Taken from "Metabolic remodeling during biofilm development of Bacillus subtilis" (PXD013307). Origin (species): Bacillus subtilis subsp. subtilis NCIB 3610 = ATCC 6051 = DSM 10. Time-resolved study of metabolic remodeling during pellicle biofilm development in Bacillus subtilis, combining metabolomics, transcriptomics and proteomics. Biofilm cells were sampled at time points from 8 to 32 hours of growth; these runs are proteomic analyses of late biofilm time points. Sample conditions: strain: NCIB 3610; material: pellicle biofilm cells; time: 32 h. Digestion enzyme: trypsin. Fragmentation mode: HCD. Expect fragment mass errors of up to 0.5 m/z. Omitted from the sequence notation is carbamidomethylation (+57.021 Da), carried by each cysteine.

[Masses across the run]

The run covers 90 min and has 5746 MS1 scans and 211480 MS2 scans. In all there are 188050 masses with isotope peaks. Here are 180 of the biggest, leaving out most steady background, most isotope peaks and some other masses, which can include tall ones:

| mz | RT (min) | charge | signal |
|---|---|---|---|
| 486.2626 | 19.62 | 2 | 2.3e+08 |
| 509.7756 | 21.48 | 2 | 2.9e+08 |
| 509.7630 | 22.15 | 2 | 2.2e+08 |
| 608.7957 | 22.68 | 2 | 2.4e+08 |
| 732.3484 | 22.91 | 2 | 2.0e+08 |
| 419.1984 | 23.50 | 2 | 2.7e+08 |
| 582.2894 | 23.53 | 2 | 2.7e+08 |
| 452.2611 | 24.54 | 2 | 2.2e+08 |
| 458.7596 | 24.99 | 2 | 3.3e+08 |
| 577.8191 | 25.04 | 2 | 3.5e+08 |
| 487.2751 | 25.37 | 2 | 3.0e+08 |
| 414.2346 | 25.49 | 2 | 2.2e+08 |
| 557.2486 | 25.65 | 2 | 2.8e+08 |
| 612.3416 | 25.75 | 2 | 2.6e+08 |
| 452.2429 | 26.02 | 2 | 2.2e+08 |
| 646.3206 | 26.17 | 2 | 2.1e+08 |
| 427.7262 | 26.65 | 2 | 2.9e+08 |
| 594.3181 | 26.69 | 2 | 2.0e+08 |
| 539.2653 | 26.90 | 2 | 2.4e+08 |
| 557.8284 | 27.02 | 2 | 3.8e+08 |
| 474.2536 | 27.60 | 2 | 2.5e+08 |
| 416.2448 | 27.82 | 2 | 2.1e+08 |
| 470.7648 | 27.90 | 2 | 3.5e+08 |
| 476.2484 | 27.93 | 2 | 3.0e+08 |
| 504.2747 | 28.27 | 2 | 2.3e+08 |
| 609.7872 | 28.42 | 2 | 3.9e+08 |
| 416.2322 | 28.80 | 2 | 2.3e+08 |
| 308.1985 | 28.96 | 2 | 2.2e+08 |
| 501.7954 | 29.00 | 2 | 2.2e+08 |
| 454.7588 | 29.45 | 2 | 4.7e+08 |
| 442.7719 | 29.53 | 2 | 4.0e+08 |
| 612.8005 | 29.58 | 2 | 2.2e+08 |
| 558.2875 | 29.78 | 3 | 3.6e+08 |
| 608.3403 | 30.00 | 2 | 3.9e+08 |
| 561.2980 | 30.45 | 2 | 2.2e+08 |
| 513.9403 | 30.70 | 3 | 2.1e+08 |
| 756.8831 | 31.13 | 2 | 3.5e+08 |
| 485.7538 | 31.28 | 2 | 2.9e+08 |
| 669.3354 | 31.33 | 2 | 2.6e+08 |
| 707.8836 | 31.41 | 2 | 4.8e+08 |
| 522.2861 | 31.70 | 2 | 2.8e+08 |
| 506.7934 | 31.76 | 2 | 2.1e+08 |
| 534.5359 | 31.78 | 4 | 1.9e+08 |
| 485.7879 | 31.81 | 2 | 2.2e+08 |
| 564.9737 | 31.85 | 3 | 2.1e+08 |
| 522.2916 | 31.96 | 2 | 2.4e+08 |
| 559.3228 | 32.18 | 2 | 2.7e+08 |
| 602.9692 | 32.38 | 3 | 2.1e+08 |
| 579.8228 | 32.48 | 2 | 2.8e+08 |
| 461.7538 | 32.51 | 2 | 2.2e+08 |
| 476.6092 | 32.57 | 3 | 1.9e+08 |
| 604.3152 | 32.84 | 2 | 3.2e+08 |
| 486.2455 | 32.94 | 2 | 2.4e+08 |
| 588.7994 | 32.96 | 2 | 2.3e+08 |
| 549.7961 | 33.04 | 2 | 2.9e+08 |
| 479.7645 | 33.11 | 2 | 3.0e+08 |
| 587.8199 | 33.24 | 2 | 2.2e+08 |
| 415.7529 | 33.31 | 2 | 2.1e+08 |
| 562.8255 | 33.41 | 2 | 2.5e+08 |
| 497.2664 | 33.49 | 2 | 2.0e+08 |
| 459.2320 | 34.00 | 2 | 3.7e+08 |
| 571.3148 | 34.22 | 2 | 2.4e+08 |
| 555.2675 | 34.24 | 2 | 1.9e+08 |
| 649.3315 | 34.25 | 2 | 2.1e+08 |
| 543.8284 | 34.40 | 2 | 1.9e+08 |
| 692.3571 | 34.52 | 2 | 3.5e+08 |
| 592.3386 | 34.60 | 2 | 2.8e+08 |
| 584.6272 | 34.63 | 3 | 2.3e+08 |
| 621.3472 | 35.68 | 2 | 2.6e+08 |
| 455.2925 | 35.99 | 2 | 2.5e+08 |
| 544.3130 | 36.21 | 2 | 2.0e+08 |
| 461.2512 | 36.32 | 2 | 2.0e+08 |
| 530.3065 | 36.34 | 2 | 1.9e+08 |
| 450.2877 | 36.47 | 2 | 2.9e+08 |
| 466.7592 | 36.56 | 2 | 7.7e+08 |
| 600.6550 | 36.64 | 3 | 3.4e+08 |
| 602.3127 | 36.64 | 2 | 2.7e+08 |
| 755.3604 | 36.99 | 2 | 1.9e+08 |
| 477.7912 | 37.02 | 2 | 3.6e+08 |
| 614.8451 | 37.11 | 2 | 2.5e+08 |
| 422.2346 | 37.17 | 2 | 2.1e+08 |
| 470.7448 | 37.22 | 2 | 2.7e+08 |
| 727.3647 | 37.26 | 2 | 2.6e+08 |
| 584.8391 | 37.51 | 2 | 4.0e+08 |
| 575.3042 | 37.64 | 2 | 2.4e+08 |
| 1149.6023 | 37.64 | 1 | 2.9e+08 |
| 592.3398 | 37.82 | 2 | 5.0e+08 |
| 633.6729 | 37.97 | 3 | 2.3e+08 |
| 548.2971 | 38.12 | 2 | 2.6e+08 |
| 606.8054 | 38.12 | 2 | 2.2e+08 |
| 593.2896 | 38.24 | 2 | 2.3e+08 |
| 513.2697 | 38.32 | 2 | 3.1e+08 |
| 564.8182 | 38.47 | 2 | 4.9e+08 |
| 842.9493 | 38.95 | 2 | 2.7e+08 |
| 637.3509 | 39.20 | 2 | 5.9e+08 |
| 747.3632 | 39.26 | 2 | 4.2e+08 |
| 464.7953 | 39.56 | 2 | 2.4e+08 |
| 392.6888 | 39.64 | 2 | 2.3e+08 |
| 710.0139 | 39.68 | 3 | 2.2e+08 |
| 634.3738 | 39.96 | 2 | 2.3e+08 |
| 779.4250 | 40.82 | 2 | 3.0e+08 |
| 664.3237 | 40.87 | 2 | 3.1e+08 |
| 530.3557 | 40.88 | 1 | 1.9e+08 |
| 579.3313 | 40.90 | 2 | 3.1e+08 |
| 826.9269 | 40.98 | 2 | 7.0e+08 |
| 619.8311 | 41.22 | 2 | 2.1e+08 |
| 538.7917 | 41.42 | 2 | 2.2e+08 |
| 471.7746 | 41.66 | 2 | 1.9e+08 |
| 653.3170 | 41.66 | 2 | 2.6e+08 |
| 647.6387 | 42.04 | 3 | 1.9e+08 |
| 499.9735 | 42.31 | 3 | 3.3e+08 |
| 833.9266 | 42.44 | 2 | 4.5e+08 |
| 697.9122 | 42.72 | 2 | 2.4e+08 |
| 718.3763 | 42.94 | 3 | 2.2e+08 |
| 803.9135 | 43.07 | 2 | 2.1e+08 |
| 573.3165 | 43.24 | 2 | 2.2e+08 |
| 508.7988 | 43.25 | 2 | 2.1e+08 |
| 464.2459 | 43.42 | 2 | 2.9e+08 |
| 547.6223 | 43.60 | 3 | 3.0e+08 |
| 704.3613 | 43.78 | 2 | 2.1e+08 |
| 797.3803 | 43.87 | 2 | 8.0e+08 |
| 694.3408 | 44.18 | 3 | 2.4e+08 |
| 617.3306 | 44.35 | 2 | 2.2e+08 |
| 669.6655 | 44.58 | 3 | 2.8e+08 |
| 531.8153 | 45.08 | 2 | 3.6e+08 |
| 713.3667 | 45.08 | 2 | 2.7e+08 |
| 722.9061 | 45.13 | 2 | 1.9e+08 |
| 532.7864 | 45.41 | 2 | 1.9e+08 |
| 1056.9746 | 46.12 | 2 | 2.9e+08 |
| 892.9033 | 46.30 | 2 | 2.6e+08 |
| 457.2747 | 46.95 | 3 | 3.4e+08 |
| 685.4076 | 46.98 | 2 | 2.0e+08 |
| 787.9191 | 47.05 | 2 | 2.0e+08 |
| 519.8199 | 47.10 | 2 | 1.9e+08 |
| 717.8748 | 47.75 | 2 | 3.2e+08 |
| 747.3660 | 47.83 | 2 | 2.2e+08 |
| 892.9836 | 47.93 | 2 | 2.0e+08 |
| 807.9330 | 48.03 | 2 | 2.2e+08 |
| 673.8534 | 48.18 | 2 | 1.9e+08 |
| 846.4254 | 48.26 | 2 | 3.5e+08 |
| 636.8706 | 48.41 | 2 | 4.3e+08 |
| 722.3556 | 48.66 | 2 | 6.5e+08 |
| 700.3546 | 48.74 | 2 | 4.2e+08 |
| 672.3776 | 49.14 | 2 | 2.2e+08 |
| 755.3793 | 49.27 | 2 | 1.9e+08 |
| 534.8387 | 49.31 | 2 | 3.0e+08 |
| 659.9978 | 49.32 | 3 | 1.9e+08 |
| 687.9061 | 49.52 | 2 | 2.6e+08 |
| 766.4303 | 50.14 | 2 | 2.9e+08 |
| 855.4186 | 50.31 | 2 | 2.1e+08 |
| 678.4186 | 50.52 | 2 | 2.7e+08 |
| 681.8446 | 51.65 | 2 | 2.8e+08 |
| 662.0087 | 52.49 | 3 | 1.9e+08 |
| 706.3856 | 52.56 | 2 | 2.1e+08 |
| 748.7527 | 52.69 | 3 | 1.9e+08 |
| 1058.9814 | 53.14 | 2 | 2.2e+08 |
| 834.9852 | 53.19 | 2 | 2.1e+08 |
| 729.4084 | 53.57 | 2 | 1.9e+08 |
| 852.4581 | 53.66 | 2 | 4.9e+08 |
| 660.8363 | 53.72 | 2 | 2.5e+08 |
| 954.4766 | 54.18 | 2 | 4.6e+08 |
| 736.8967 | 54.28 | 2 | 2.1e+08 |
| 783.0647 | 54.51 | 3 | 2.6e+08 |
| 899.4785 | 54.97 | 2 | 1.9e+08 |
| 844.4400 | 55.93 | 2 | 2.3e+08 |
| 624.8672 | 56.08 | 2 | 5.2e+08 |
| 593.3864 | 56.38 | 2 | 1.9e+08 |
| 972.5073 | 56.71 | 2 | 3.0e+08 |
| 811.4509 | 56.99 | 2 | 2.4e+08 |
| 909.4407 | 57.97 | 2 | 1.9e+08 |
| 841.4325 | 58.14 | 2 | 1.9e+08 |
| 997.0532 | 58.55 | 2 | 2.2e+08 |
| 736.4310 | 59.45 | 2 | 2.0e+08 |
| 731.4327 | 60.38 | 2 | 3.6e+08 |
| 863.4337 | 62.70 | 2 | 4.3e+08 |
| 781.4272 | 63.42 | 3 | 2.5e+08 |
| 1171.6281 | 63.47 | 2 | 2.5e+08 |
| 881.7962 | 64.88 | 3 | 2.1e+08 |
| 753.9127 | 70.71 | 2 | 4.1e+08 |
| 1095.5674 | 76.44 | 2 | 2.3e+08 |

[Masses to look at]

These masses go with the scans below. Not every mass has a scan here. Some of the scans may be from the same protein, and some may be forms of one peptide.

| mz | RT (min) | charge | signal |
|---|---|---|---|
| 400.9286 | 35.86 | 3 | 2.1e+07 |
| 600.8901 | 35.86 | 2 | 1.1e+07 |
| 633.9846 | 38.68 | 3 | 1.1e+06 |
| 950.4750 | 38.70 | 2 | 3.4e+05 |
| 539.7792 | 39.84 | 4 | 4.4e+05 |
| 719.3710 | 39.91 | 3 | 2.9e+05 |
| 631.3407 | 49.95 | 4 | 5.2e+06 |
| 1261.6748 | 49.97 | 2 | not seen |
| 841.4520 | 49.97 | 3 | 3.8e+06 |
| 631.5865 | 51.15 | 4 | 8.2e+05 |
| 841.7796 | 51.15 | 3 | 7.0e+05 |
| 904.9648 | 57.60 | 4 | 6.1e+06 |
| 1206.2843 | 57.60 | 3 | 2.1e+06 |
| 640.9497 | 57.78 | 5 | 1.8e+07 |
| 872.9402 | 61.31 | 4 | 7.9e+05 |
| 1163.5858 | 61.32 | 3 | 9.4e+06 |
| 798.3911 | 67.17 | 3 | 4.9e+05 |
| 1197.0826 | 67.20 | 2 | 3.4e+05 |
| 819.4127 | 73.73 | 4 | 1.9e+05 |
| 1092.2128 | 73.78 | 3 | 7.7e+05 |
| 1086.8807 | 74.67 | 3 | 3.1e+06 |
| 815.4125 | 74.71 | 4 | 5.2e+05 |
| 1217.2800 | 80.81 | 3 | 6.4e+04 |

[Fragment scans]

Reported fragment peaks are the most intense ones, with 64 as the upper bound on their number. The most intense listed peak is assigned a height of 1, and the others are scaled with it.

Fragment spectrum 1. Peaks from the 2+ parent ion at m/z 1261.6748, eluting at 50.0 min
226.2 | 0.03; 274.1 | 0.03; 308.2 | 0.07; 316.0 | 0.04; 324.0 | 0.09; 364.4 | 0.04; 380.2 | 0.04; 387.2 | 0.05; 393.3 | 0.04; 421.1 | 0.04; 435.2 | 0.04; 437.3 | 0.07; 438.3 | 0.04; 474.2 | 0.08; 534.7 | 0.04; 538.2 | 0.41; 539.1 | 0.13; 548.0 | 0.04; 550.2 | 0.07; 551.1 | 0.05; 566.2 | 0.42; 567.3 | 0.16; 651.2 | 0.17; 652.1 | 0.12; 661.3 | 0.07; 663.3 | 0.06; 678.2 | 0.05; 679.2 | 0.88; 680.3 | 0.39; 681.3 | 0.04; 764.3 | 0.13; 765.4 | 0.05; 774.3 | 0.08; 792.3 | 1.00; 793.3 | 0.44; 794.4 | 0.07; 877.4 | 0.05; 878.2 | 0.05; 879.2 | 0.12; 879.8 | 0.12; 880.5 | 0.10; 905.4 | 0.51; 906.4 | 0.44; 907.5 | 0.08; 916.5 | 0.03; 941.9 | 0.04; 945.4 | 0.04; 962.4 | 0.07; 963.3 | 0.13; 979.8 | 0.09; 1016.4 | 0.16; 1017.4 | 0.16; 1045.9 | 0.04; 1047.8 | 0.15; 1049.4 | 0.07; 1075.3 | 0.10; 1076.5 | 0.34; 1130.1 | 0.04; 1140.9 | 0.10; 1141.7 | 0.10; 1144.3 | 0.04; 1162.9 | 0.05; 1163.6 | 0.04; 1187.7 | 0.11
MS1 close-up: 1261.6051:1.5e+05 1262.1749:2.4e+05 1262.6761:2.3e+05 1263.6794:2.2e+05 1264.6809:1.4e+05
Rank 1: IEEGHLLIGLSSSGLHSNGFSLVR
Chance of being right: 95%
Alternative assignments: none found
From: Phosphoribosylformylglycinamidine cyclo-ligase (purM, P12043)
Ions assigned:
| m/z | ion |
|---|---|
| 274.1 | y2 |
| 387.2 | y3 |
| 474.2 | y4 |
| 678.2 | y6 |
| 879.2 | y8 |
| 1016.4 | y9 |
| 1047.8 | y20++ |
| 1076.5 | y21++ |
| 1140.9 | y22++ |
| 566.2 | b5 |
| 679.2 | b6 |
| 905.4 | b8 |
| 962.4 | b9 |
| 945.4 | b9-NH3 |
| 538.2 | a5 |
| 651.2 | a6 |
| 764.3 | a7 |
| 877.4 | a8 |
| 792.3 | y7 or b7 |
| 567.3 | b5 M+1 |
| 680.3 | b6 M+1 |

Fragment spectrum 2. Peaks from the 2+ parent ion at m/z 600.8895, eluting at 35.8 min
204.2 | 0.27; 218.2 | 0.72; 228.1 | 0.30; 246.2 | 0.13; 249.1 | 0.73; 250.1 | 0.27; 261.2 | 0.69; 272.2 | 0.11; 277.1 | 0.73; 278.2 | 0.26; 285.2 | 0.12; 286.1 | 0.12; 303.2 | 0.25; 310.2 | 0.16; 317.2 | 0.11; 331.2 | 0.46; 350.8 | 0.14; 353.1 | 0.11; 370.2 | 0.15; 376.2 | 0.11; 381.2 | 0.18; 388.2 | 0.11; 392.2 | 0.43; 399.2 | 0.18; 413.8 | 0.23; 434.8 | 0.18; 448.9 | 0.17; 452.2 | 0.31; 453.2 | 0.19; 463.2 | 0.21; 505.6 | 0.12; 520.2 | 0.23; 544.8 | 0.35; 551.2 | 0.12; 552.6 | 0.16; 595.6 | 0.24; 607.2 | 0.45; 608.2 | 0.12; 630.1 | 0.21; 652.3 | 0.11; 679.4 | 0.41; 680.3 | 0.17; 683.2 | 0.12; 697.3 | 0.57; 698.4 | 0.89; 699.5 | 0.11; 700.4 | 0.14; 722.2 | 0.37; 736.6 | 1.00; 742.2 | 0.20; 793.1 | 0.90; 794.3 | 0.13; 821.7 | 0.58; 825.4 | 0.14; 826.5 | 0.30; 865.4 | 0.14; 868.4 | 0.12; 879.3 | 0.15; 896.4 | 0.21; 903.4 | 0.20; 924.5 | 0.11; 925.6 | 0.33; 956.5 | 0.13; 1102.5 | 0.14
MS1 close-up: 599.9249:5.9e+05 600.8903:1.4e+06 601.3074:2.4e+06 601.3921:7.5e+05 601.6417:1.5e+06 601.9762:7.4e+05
Rank 1: IYVKPVLAAVK
Chance of being right: 99%
Alternative assignments: none found
From: Phosphoribosylformylglycinamidine cyclo-ligase (purM, P12043)
Ions assigned:
| m/z | ion |
|---|---|
| 246.2 | y2 |
| 317.2 | y3 |
| 388.2 | y4 |
| 697.3 | y7 |
| 825.4 | y8 |
| 924.5 | y9 |
| 544.8 | y10++ |
| 277.1 | b2 |
| 376.2 | b3 |
| 700.4 | b6 |
| 228.1 | y2-H2O |
| 370.2 | y4-H2O |
| 249.1 | a2 |

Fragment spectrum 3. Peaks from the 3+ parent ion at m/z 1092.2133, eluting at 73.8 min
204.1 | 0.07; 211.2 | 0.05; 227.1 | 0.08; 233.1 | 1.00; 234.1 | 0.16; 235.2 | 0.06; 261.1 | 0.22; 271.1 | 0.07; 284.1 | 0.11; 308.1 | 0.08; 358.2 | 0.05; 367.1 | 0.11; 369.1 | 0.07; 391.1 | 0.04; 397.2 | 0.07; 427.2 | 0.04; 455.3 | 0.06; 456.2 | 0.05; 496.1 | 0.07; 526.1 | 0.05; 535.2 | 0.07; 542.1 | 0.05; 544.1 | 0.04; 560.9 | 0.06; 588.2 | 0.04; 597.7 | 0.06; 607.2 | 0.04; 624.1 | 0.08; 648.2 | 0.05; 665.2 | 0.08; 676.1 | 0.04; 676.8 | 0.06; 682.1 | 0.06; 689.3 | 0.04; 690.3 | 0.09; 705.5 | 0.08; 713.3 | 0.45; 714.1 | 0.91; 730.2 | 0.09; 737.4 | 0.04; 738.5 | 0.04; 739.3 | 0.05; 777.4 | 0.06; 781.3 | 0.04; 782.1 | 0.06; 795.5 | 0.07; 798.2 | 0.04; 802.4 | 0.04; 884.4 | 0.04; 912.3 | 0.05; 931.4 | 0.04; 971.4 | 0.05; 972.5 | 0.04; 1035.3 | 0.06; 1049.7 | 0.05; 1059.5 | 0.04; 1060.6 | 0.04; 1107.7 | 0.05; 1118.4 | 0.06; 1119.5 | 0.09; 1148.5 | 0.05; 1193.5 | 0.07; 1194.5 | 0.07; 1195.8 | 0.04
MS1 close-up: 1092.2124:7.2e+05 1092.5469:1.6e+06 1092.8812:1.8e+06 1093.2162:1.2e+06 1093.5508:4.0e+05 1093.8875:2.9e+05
Rank 1: M(ox)LPEGLSAEIDHGSWPIPPIFSFLQEYGK
Chance of being right: 90%
Alternative assignments: none found
From: Phosphoribosylformylglycinamidine cyclo-ligase (purM, P12043)
Ions assigned:
| m/z | ion |
|---|---|
| 204.1 | y2 |
| 367.1 | y3 |
| 496.1 | y4 |
| 624.1 | y5 |
| 737.4 | y6 |
| 369.1 | y6++ |
| 884.4 | y7 |
| 971.4 | y8 |
| 1118.4 | y9 |
| 665.2 | y11++ |
| 713.3 | y12++ |
| 261.1 | b2 |
| 358.2 | b3 |
| 607.2 | y5-NH3 |
| 233.1 | a2 |

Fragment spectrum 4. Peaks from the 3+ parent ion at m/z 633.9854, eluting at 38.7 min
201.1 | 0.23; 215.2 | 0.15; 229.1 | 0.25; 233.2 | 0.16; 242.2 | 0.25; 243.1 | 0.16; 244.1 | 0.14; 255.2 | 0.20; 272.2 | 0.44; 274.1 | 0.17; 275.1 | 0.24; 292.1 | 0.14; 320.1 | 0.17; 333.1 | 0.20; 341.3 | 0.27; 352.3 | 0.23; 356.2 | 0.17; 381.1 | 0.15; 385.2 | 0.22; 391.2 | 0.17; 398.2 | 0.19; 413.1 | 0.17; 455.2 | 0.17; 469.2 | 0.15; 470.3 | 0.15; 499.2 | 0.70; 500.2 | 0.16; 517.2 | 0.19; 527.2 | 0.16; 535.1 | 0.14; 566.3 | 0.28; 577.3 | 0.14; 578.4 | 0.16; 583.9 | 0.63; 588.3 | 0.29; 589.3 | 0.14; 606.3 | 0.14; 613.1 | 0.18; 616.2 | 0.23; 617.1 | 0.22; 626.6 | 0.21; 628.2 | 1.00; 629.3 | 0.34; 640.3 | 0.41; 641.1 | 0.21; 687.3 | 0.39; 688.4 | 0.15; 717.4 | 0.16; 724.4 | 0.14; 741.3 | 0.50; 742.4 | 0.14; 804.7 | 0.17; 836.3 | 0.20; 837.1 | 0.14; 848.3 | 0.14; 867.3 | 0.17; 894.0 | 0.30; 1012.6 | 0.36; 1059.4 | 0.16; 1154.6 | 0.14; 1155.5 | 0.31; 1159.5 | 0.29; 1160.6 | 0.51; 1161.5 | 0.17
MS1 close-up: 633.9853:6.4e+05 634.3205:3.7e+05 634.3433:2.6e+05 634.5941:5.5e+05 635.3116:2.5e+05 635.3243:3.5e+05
Rank 1: IDGM(ox)AHVTGGGFIENIPR
Chance of being right: 99%
Alternative assignments: none found
From: Phosphoribosylformylglycinamidine cyclo-ligase (purM, P12043)
Ions assigned:
| m/z | ion |
|---|---|
| 272.2 | y2 |
| 385.2 | y3 |
| 499.2 | y4 |
| 741.3 | y6 |
| 1059.4 | y10 |
| 1160.6 | y11 |
| 836.3 | y16++ |
| 894.0 | y17++ |
| 229.1 | b2 |
| 1159.5 | b12 |
| 469.2 | b10-H2O++ |
| 201.1 | a2 |
| 500.2 | y4 M+1 |
| 742.4 | y6 M+1 |
| 1161.5 | y11 M+1 |

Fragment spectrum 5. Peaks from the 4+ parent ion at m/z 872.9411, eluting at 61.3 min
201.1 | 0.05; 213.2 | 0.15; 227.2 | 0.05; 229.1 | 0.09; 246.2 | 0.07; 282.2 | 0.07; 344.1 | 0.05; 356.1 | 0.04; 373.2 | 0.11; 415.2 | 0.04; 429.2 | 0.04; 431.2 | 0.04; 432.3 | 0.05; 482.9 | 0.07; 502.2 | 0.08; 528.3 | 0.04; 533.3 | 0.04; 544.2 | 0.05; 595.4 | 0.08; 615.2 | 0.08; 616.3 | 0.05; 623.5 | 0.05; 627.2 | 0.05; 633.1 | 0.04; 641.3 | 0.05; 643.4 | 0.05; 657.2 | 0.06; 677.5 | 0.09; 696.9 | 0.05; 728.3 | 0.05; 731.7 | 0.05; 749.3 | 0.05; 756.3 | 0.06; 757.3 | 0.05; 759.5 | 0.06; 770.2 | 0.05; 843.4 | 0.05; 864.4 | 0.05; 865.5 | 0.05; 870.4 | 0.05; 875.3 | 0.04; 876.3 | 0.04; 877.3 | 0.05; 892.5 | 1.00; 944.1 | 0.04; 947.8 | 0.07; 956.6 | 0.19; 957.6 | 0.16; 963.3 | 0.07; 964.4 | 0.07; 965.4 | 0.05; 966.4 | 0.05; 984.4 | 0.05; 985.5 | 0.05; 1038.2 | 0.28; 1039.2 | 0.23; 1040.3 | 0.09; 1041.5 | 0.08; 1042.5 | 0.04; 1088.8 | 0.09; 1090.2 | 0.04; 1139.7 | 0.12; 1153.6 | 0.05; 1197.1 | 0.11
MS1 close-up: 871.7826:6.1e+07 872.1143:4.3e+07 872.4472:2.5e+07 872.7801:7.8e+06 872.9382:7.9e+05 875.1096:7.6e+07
Rank 1: VLLDDAELDLDTTYEPFERPLGEELLEPTR
Chance of being right: 99%
Alternative assignments: none found
From: Phosphoribosylformylglycinamidine cyclo-ligase (purM, P12043)
Ions assigned:
| m/z | ion |
|---|---|
| 373.2 | y3 |
| 502.2 | y4 |
| 615.2 | y5 |
| 728.3 | y6 |
| 429.2 | y7++ |
| 843.4 | y14++ |
| 956.6 | y16++ |
| 1038.2 | y17++ |
| 1088.8 | y18++ |
| 213.2 | b2 |
| 756.3 | b7 |
| 984.4 | b9 |
| 528.3 | a5 |

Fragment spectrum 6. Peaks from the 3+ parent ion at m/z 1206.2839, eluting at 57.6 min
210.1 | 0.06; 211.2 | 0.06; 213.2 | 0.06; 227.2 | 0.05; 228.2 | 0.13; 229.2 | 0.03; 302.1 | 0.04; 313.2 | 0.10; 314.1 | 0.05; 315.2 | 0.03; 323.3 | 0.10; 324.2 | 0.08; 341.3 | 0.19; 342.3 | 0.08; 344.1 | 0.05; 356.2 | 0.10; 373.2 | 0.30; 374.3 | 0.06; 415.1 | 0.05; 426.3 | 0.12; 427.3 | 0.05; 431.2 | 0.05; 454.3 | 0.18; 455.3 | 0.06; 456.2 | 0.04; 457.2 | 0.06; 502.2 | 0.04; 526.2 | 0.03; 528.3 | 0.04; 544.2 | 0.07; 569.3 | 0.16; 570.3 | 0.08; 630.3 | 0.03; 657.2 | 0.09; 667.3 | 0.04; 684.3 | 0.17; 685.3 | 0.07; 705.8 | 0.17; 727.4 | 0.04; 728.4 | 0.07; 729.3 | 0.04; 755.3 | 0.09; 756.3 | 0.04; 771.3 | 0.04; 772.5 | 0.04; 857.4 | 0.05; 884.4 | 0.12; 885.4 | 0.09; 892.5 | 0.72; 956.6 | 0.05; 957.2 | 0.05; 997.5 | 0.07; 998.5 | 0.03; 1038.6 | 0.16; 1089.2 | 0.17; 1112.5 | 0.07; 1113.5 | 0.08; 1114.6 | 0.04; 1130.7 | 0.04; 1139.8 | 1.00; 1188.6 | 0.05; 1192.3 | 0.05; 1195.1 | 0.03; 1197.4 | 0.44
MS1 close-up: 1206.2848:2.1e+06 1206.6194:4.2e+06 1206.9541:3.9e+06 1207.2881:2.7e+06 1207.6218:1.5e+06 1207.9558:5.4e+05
Against scan 5, the neutral mass is about 128.09 Da heavier. Shared peaks include that scan's y3, y4, y6 and y16++. Shifted by that mass: scan 5's b2 to 341.3 (b3 here), b7 to 884.4 (b8 here), b9 to 1112.5 (b10 here).
Rank 1: KVLLDDAELDLDTTYEPFERPLGEELLEPTR
Chance of being right: 98%
Alternative assignments: none found
From: Phosphoribosylformylglycinamidine cyclo-ligase (purM, P12043)
Ions assigned:
| m/z | ion |
|---|---|
| 373.2 | y3 |
| 502.2 | y4 |
| 728.4 | y6 |
| 857.4 | y7 |
| 705.8 | y12++ |
| 956.6 | y16++ |
| 341.3 | b3 |
| 454.3 | b4 |
| 569.3 | b5 |
| 684.3 | b6 |
| 755.3 | b7 |
| 884.4 | b8 |
| 997.5 | b9 |
| 1112.5 | b10 |
| 356.2 | y3-NH3 |
| 210.1 | b2-H2O |
| 667.3 | b6-NH3 |
| 313.2 | a3 |
| 426.3 | a4 |
| 727.4 | a7 |
| 374.3 | y3 M+1 |
| 455.3 | b4 M+1 |
| 570.3 | b5 M+1 |
| 685.3 | b6 M+1 |
| 729.3 | y6 M+1 |
| 756.3 | b7 M+1 |
| 998.5 | b9 M+1 |

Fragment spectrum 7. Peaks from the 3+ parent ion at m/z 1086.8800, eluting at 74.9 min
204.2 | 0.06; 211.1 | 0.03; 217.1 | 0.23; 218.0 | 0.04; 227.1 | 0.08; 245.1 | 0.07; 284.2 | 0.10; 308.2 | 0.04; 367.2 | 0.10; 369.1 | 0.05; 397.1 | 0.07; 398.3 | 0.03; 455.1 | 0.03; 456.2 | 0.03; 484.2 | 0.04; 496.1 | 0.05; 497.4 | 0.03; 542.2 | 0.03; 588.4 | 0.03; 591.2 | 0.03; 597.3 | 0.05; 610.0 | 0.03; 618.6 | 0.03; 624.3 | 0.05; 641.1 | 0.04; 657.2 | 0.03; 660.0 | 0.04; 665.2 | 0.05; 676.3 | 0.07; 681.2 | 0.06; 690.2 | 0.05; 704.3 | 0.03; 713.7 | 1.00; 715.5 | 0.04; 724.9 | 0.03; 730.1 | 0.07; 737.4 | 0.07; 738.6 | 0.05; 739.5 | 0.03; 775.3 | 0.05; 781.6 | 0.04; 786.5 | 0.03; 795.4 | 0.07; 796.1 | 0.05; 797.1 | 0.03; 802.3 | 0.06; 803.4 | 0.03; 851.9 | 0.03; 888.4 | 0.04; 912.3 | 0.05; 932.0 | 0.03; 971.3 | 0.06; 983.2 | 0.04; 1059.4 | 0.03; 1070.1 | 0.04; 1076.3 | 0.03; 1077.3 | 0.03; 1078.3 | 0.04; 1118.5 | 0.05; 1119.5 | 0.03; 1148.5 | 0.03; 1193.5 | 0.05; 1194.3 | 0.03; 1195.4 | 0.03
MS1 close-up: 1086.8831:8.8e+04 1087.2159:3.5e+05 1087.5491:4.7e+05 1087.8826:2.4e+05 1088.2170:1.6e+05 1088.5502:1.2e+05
Relative to scan 3, the neutral mass is about 16.00 Da lighter. The peaks in common include that scan's y2, y3, y4, y5, y6, y9 and y12++. Shifted by that mass: scan 3's b2 to 245.1.
Rank 1: MLPEGLSAEIDHGSWPIPPIFSFLQEYGK
Chance of being right: 90%
Alternative assignments: none found
From: Phosphoribosylformylglycinamidine cyclo-ligase (purM, P12043)
Ions assigned:
| m/z | ion |
|---|---|
| 204.2 | y2 |
| 367.2 | y3 |
| 496.1 | y4 |
| 624.3 | y5 |
| 737.4 | y6 |
| 1118.5 | y9 |
| 713.7 | y12++ |
| 245.1 | b2 |
| 227.1 | b2-H2O |
| 217.1 | a2 |
| 1119.5 | y9 M+1 |

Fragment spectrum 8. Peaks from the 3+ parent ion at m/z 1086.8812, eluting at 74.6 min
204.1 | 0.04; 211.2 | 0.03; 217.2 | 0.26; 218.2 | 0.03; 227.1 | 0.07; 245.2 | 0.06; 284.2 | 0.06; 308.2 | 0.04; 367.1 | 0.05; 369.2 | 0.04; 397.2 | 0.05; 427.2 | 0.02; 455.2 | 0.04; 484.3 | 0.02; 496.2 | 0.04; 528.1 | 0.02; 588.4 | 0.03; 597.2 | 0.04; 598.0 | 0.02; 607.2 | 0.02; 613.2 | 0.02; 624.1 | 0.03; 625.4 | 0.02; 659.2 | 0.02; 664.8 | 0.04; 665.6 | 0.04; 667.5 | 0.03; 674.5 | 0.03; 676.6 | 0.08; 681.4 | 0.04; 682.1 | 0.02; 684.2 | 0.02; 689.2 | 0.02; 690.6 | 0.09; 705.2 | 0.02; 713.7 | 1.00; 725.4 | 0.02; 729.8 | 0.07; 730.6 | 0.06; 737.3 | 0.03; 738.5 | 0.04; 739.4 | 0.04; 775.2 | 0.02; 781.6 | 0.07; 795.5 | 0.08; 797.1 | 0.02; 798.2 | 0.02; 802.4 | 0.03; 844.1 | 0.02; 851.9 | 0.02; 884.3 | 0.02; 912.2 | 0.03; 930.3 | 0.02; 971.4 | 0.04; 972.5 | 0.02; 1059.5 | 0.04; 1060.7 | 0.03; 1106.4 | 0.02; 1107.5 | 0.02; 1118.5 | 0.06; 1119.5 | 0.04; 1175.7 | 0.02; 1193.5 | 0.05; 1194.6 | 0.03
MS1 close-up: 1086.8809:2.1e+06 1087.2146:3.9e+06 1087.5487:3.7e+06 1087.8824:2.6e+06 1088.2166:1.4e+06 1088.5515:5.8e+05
Same precursor as scan 7 and at about the same time. Recurring here: scan 7's b2, y2, y3, y4, y6, y9 and y12++.
Rank 1: MLPEGLSAEIDHGSWPIPPIFSFLQEYGK
Chance of being right: 90%
Alternative assignments: none found
From: Phosphoribosylformylglycinamidine cyclo-ligase (purM, P12043)
Ions assigned:
| m/z | ion |
|---|---|
| 204.1 | y2 |
| 367.1 | y3 |
| 496.2 | y4 |
| 737.3 | y6 |
| 369.2 | y6++ |
| 884.3 | y7 |
| 971.4 | y8 |
| 1118.5 | y9 |
| 664.8 | y11++ |
| 713.7 | y12++ |
| 245.2 | b2 |
| 528.1 | b5 |
| 227.1 | b2-H2O |
| 217.2 | a2 |
| 972.5 | y8 M+1 |
| 1119.5 | y9 M+1 |

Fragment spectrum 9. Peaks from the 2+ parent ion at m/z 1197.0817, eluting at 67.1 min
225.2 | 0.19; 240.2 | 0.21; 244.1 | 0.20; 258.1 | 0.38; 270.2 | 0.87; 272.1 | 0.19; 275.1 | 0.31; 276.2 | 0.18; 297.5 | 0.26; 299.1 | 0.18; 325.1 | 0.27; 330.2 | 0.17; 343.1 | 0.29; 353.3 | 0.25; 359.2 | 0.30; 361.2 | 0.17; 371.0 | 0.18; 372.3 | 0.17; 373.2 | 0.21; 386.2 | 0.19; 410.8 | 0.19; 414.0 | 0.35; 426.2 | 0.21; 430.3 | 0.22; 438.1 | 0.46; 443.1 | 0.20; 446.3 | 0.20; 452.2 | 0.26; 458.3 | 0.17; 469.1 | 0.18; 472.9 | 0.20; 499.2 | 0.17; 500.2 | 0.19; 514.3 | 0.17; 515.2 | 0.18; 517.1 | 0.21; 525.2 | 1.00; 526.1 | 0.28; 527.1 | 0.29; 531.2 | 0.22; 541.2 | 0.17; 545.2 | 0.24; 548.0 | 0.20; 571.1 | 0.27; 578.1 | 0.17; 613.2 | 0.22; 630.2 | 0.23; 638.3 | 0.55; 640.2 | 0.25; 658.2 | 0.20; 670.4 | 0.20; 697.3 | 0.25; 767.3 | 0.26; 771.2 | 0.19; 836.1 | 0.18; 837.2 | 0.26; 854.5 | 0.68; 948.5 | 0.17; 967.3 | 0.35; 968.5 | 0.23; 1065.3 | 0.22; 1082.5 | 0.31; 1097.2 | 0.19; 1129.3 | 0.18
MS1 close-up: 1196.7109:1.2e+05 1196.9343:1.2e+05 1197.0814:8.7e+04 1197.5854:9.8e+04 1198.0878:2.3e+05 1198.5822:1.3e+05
Rank 1: LGVMGSLGGFGGMFDLSELSYQK
Chance of being right: 99%
Alternative assignments: none found
From: Phosphoribosylformylglycinamidine cyclo-ligase (purM, P12043)
Ions assigned:
| m/z | ion |
|---|---|
| 275.1 | y2 |
| 438.1 | y3 |
| 525.2 | y4 |
| 638.3 | y5 |
| 767.3 | y6 |
| 854.5 | y7 |
| 967.3 | y8 |
| 1082.5 | y9 |
| 270.2 | b3 |
| 458.3 | b5 |
| 545.2 | b6 |
| 658.2 | b7 |
| 527.1 | b6-H2O |
| 640.2 | b7-H2O |
| 697.3 | b8-H2O |
| 373.2 | a4 |
| 517.1 | a6 |
| 630.2 | a7 |
| 526.1 | y4 M+1 |

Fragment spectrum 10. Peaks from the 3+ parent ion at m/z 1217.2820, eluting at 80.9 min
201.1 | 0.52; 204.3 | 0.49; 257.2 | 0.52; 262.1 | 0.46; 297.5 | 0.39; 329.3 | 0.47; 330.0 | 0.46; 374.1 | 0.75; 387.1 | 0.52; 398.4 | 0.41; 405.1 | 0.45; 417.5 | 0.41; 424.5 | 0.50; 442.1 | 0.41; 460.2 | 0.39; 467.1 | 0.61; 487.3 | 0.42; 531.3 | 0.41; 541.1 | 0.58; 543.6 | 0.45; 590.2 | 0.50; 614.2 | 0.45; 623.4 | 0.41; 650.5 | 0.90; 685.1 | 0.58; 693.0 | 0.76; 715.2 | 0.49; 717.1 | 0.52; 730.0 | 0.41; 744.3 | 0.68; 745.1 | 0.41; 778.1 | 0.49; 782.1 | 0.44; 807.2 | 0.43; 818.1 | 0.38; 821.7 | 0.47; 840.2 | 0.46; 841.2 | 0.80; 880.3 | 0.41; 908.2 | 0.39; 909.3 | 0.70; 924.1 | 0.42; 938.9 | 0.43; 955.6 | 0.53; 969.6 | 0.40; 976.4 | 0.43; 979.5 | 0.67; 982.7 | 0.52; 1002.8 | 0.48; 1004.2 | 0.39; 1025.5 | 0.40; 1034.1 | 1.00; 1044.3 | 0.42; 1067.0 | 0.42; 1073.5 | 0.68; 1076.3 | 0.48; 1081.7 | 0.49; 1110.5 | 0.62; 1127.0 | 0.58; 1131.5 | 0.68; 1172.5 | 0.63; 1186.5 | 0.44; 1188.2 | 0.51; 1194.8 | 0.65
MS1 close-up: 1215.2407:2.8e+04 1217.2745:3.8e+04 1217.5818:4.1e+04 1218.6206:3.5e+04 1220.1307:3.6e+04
Rank 1: HDTIGVDAVAMCVNDVLAQGAEPLFFLDYLAVGK with an M+1 precursor
Chance of being right: 85%
Alternative assignments: anything else (15%)
From: Phosphoribosylformylglycinamidine cyclo-ligase (purM, P12043)
Ions assigned:
| m/z | ion |
|---|---|
| 204.3 | y2 |
| 374.1 | y4 |
| 487.3 | y5 |
| 650.5 | y6 |
| 1025.5 | y9 |
| 1172.5 | y10 |
| 976.4 | y18++ |
| 467.1 | b4 |
| 405.1 | b8++ |
| 908.2 | b9 |
| 979.5 | b10 |
| 1110.5 | b11 |
| 1034.1 | b20++ |

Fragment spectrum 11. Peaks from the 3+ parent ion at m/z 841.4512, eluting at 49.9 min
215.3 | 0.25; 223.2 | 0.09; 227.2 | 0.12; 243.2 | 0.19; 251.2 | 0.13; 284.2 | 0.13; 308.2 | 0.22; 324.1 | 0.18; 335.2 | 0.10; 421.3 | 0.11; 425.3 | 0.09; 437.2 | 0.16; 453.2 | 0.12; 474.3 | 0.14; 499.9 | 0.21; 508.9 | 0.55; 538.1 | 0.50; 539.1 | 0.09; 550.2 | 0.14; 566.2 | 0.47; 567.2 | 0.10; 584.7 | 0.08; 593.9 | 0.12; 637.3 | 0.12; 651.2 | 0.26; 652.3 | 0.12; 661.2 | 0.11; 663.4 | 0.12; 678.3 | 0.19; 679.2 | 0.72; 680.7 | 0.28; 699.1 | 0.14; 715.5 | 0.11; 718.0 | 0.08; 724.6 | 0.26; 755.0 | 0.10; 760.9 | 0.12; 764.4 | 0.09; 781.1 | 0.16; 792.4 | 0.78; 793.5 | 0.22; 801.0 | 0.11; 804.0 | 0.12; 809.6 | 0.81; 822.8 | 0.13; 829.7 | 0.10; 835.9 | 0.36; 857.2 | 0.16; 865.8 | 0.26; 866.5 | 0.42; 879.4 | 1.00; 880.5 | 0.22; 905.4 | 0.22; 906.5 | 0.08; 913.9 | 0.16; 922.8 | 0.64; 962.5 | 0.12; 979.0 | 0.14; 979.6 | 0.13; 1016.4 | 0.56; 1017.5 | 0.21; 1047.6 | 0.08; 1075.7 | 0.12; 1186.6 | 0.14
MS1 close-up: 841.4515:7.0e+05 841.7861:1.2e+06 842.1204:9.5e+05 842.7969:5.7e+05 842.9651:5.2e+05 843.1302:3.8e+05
The same neutral mass as scan 1, at another charge and at about the same time. Recurring here: that scan's b5, b6, b8, b9, y4, y6, y8 and y9.
Rank 1: IEEGHLLIGLSSSGLHSNGFSLVR
Chance of being right: 99%
Alternative assignments: none found
From: Phosphoribosylformylglycinamidine cyclo-ligase (purM, P12043)
Ions assigned:
| m/z | ion |
|---|---|
| 474.3 | y4 |
| 678.3 | y6 |
| 879.4 | y8 |
| 1016.4 | y9 |
| 508.9 | y9++ |
| 1186.6 | y11 |
| 593.9 | y11++ |
| 637.3 | y12++ |
| 680.7 | y13++ |
| 724.6 | y14++ |
| 781.1 | y15++ |
| 809.6 | y16++ |
| 979.0 | y19++ |
| 718.0 | y21+++ |
| 804.0 | y23+++ |
| 243.2 | b2 |
| 566.2 | b5 |
| 679.2 | b6 |
| 905.4 | b8 |
| 453.2 | b8++ |
| 962.5 | b9 |
| 764.4 | a7 |
| 538.1 | b10++ or a5 |
| 792.4 | y7 or b7 |
| 865.8 | y17++ or b17++ |
| 922.8 | b18++ or y18++ |
| 1047.6 | y20++ or a10 |
| 567.2 | b5 M+1 |
| 880.5 | y8 M+1 |
| 906.5 | b8 M+1 |
| 1017.5 | y9 M+1 |

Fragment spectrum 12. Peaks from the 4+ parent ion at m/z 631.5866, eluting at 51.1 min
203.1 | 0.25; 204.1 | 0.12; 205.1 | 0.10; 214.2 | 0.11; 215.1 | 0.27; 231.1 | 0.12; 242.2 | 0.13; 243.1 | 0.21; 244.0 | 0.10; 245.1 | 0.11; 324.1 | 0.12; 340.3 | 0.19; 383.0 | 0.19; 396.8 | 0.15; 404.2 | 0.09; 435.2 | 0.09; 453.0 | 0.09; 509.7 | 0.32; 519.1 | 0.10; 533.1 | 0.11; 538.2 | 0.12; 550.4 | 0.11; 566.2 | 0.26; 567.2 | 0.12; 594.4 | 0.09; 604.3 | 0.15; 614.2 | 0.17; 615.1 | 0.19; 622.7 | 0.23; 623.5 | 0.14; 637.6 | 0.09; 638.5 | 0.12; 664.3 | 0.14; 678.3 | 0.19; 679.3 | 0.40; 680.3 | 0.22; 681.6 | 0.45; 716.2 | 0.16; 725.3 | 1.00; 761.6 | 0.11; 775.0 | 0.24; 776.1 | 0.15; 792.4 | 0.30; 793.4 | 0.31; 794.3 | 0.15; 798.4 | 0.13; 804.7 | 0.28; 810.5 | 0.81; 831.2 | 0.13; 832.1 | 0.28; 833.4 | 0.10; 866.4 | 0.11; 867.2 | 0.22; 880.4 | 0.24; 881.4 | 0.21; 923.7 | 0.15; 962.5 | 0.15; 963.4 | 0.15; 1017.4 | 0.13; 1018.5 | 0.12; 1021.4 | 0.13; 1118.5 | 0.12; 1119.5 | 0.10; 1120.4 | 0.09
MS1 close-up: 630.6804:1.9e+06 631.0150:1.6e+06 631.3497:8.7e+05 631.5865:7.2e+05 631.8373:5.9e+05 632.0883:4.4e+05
Relative to scan 1, the neutral mass is about 0.98 Da heavier. Shared peaks include that scan's b5, b6, b9 and y6.
Rank 1: IEEGHLLIGLSSSGLHSN(deam)GFSLVR
Chance of being right: 98%
Alternative assignments: none found
From: Phosphoribosylformylglycinamidine cyclo-ligase (purM, P12043)
Ions assigned:
| m/z | ion |
|---|---|
| 678.3 | y6 |
| 793.4 | y7 |
| 880.4 | y8 |
| 1017.4 | y9 |
| 509.7 | y9++ |
| 594.4 | y11++ |
| 681.6 | y13++ |
| 725.3 | y14++ |
| 243.1 | b2 |
| 566.2 | b5 |
| 679.3 | b6 |
| 340.3 | b6++ |
| 792.4 | b7 |
| 396.8 | b7++ |
| 962.5 | b9 |
| 923.7 | b18++ |
| 604.3 | y5-NH3 |
| 215.1 | a2 or b4++ |
| 538.2 | b10++ or a5 |
| 866.4 | y17++ or b17++ |
| 567.2 | b5 M+1 |
| 680.3 | b6 M+1 |
| 794.3 | y7 M+1 |

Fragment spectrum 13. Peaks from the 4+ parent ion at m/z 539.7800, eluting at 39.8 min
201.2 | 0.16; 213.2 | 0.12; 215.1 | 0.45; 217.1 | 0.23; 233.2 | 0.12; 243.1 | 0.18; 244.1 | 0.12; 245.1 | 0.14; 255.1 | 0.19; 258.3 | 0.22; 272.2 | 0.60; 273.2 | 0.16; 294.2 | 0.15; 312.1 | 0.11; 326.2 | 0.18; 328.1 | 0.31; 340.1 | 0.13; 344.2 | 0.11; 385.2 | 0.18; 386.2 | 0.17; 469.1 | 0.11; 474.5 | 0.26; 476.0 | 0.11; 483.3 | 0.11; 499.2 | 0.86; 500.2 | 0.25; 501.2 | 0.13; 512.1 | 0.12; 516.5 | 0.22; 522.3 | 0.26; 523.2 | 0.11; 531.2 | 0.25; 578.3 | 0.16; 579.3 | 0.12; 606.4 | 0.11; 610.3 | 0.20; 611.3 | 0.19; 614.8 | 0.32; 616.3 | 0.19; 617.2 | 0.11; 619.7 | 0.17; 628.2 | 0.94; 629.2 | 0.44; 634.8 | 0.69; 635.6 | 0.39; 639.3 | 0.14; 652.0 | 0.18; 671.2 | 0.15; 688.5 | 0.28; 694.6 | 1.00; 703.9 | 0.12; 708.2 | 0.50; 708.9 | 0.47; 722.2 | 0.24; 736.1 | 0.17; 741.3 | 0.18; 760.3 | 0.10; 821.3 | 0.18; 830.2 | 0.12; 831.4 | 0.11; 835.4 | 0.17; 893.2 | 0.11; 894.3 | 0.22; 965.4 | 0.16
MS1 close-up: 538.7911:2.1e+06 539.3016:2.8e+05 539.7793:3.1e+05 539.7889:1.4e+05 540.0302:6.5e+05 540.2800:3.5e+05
Compared with scan 4, this peptide measures about 256.16 Da heavier. The peaks in common include scan 4's y2, y3, y4 and y6.
Rank 1: SGKIDGMAHVTGGGFIENIPR
Chance of being right: 99%
Alternative assignments: none found
From: Phosphoribosylformylglycinamidine cyclo-ligase (purM, P12043)
Ions assigned:
| m/z | ion |
|---|---|
| 272.2 | y2 |
| 385.2 | y3 |
| 499.2 | y4 |
| 628.2 | y5 |
| 741.3 | y6 |
| 760.3 | b8 |
| 606.4 | b13++ |
| 634.8 | b14++ |
| 708.2 | b15++ |
| 610.3 | y5-H2O |
| 245.1 | a3 |
| 255.1 | b3-H2O or y2-NH3 |
| 500.2 | y4 M+1 |
| 629.2 | y5 M+1 |

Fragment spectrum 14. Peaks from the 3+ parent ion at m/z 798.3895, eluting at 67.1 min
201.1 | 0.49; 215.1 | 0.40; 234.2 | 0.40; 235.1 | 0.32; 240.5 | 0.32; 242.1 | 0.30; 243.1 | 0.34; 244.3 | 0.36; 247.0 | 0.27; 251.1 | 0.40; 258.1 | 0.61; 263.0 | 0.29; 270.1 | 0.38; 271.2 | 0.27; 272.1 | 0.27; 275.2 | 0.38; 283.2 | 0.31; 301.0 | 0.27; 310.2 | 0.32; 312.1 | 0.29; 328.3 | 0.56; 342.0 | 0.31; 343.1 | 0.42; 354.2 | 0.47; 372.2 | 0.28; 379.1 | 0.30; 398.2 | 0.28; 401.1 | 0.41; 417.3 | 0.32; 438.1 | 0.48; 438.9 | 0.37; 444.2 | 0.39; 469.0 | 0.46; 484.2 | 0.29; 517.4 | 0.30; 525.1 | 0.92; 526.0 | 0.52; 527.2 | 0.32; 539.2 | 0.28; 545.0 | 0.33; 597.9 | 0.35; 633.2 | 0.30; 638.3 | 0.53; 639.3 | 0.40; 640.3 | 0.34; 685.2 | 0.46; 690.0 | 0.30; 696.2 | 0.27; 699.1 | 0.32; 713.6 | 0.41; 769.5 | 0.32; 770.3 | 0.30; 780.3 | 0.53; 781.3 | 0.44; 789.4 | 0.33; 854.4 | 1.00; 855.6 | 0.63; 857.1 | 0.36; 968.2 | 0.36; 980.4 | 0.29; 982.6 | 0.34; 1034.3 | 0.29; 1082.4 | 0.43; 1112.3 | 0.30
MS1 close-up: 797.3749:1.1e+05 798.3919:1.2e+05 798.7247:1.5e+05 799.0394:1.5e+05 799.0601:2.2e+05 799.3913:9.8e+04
The same neutral mass as scan 9, at another charge and at about the same time. Shared peaks include that scan's b3, y2, y3, y4, y5, y7 and y9.
Rank 1: LGVMGSLGGFGGMFDLSELSYQK
Chance of being right: 99%
Alternative assignments: none found
From: Phosphoribosylformylglycinamidine cyclo-ligase (purM, P12043)
Ions assigned:
| m/z | ion |
|---|---|
| 275.2 | y2 |
| 438.1 | y3 |
| 525.1 | y4 |
| 638.3 | y5 |
| 854.4 | y7 |
| 484.2 | y8++ |
| 1082.4 | y9 |
| 968.2 | y18++ |
| 1112.3 | y21++ |
| 270.1 | b3 |
| 401.1 | b4 |
| 517.4 | b12++ |
| 713.6 | b15++ |
| 770.3 | b16++ |
| 527.2 | b6-H2O |
| 242.1 | a3 |
| 855.6 | y7 M+1 |

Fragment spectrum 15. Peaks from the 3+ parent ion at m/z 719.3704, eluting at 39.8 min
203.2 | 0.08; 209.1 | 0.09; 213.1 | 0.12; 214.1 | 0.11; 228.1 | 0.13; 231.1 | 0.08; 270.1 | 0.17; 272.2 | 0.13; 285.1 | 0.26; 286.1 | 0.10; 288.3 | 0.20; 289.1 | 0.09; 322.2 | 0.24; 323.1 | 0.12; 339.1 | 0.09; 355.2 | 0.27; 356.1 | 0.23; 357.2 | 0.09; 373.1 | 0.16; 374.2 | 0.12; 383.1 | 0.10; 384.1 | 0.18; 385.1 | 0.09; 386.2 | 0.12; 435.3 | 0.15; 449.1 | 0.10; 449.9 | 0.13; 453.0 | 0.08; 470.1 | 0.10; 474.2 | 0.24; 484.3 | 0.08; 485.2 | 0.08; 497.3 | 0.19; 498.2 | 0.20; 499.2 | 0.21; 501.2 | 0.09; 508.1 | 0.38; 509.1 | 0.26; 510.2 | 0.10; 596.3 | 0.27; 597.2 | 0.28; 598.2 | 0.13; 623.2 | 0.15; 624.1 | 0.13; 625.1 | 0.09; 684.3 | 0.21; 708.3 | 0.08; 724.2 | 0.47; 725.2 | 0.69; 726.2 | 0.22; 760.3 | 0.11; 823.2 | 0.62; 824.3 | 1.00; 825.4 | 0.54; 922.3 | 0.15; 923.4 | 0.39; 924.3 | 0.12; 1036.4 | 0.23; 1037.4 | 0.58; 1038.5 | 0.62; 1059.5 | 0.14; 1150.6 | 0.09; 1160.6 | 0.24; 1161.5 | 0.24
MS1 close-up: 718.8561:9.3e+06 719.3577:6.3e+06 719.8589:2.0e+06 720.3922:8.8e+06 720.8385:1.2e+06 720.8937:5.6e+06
Same neutral mass as scan 13, in a different charge state and at about the same time. Recurring here: that scan's b8, b15++ and y2.
Rank 1: SGKIDGMAHVTGGGFIENIPR
Chance of being right: 99%
Alternative assignments: none found
From: Phosphoribosylformylglycinamidine cyclo-ligase (purM, P12043)
Ions assigned:
| m/z | ion |
|---|---|
| 272.2 | y2 |
| 1059.5 | y10 |
| 1160.6 | y11 |
| 386.2 | b4 |
| 501.2 | b5 |
| 760.3 | b8 |
| 708.3 | b15++ |
| 499.2 | y4 or b10++ |

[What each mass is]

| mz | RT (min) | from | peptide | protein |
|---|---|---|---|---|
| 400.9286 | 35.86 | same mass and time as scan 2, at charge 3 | IYVKPVLAAVK | purM |
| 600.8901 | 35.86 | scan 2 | IYVKPVLAAVK | purM |
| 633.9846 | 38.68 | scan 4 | IDGM(ox)AHVTGGGFIENIPR | purM |
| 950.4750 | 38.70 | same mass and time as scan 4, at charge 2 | IDGM(ox)AHVTGGGFIENIPR | purM |
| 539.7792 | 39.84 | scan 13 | SGKIDGMAHVTGGGFIENIPR | purM |
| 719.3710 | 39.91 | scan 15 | SGKIDGMAHVTGGGFIENIPR | purM |
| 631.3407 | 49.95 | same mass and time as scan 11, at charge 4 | IEEGHLLIGLSSSGLHSNGFSLVR | purM |
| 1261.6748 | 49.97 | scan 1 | IEEGHLLIGLSSSGLHSNGFSLVR | purM |
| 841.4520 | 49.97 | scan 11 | IEEGHLLIGLSSSGLHSNGFSLVR | purM |
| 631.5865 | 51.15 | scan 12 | IEEGHLLIGLSSSGLHSN(deam)GFSLVR | purM |
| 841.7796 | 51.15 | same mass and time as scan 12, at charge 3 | IEEGHLLIGLSSSGLHSN(deam)GFSLVR | purM |
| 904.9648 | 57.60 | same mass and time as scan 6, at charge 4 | KVLLDDAELDLDTTYEPFERPLGEELLEPTR | purM |
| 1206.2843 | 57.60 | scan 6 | KVLLDDAELDLDTTYEPFERPLGEELLEPTR | purM |
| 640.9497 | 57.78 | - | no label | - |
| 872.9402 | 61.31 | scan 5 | VLLDDAELDLDTTYEPFERPLGEELLEPTR | purM |
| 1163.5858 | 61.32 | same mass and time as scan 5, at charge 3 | VLLDDAELDLDTTYEPFERPLGEELLEPTR | purM |
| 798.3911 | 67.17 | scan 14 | LGVMGSLGGFGGMFDLSELSYQK | purM |
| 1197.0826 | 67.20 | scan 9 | LGVMGSLGGFGGMFDLSELSYQK | purM |
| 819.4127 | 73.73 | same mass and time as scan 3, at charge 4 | M(ox)LPEGLSAEIDHGSWPIPPIFSFLQEYGK | purM |
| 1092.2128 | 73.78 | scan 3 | M(ox)LPEGLSAEIDHGSWPIPPIFSFLQEYGK | purM |
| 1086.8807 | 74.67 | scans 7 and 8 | MLPEGLSAEIDHGSWPIPPIFSFLQEYGK | purM |
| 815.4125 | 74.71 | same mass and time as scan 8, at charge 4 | MLPEGLSAEIDHGSWPIPPIFSFLQEYGK | purM |
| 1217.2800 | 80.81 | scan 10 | HDTIGVDAVAMCVNDVLAQGAEPLFFLDYLAVGK with an M+1 precursor | purM |

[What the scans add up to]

- Scans 1, 2, 3, 4, 5, 6, 7, 8, 9, 10, 11, 12, 13, 14 and 15: 9 peptides of Phosphoribosylformylglycinamidine cyclo-ligase (purM, P12043). These scans cover residues 32-54, 77-110 and 172-287 of its 346 residues.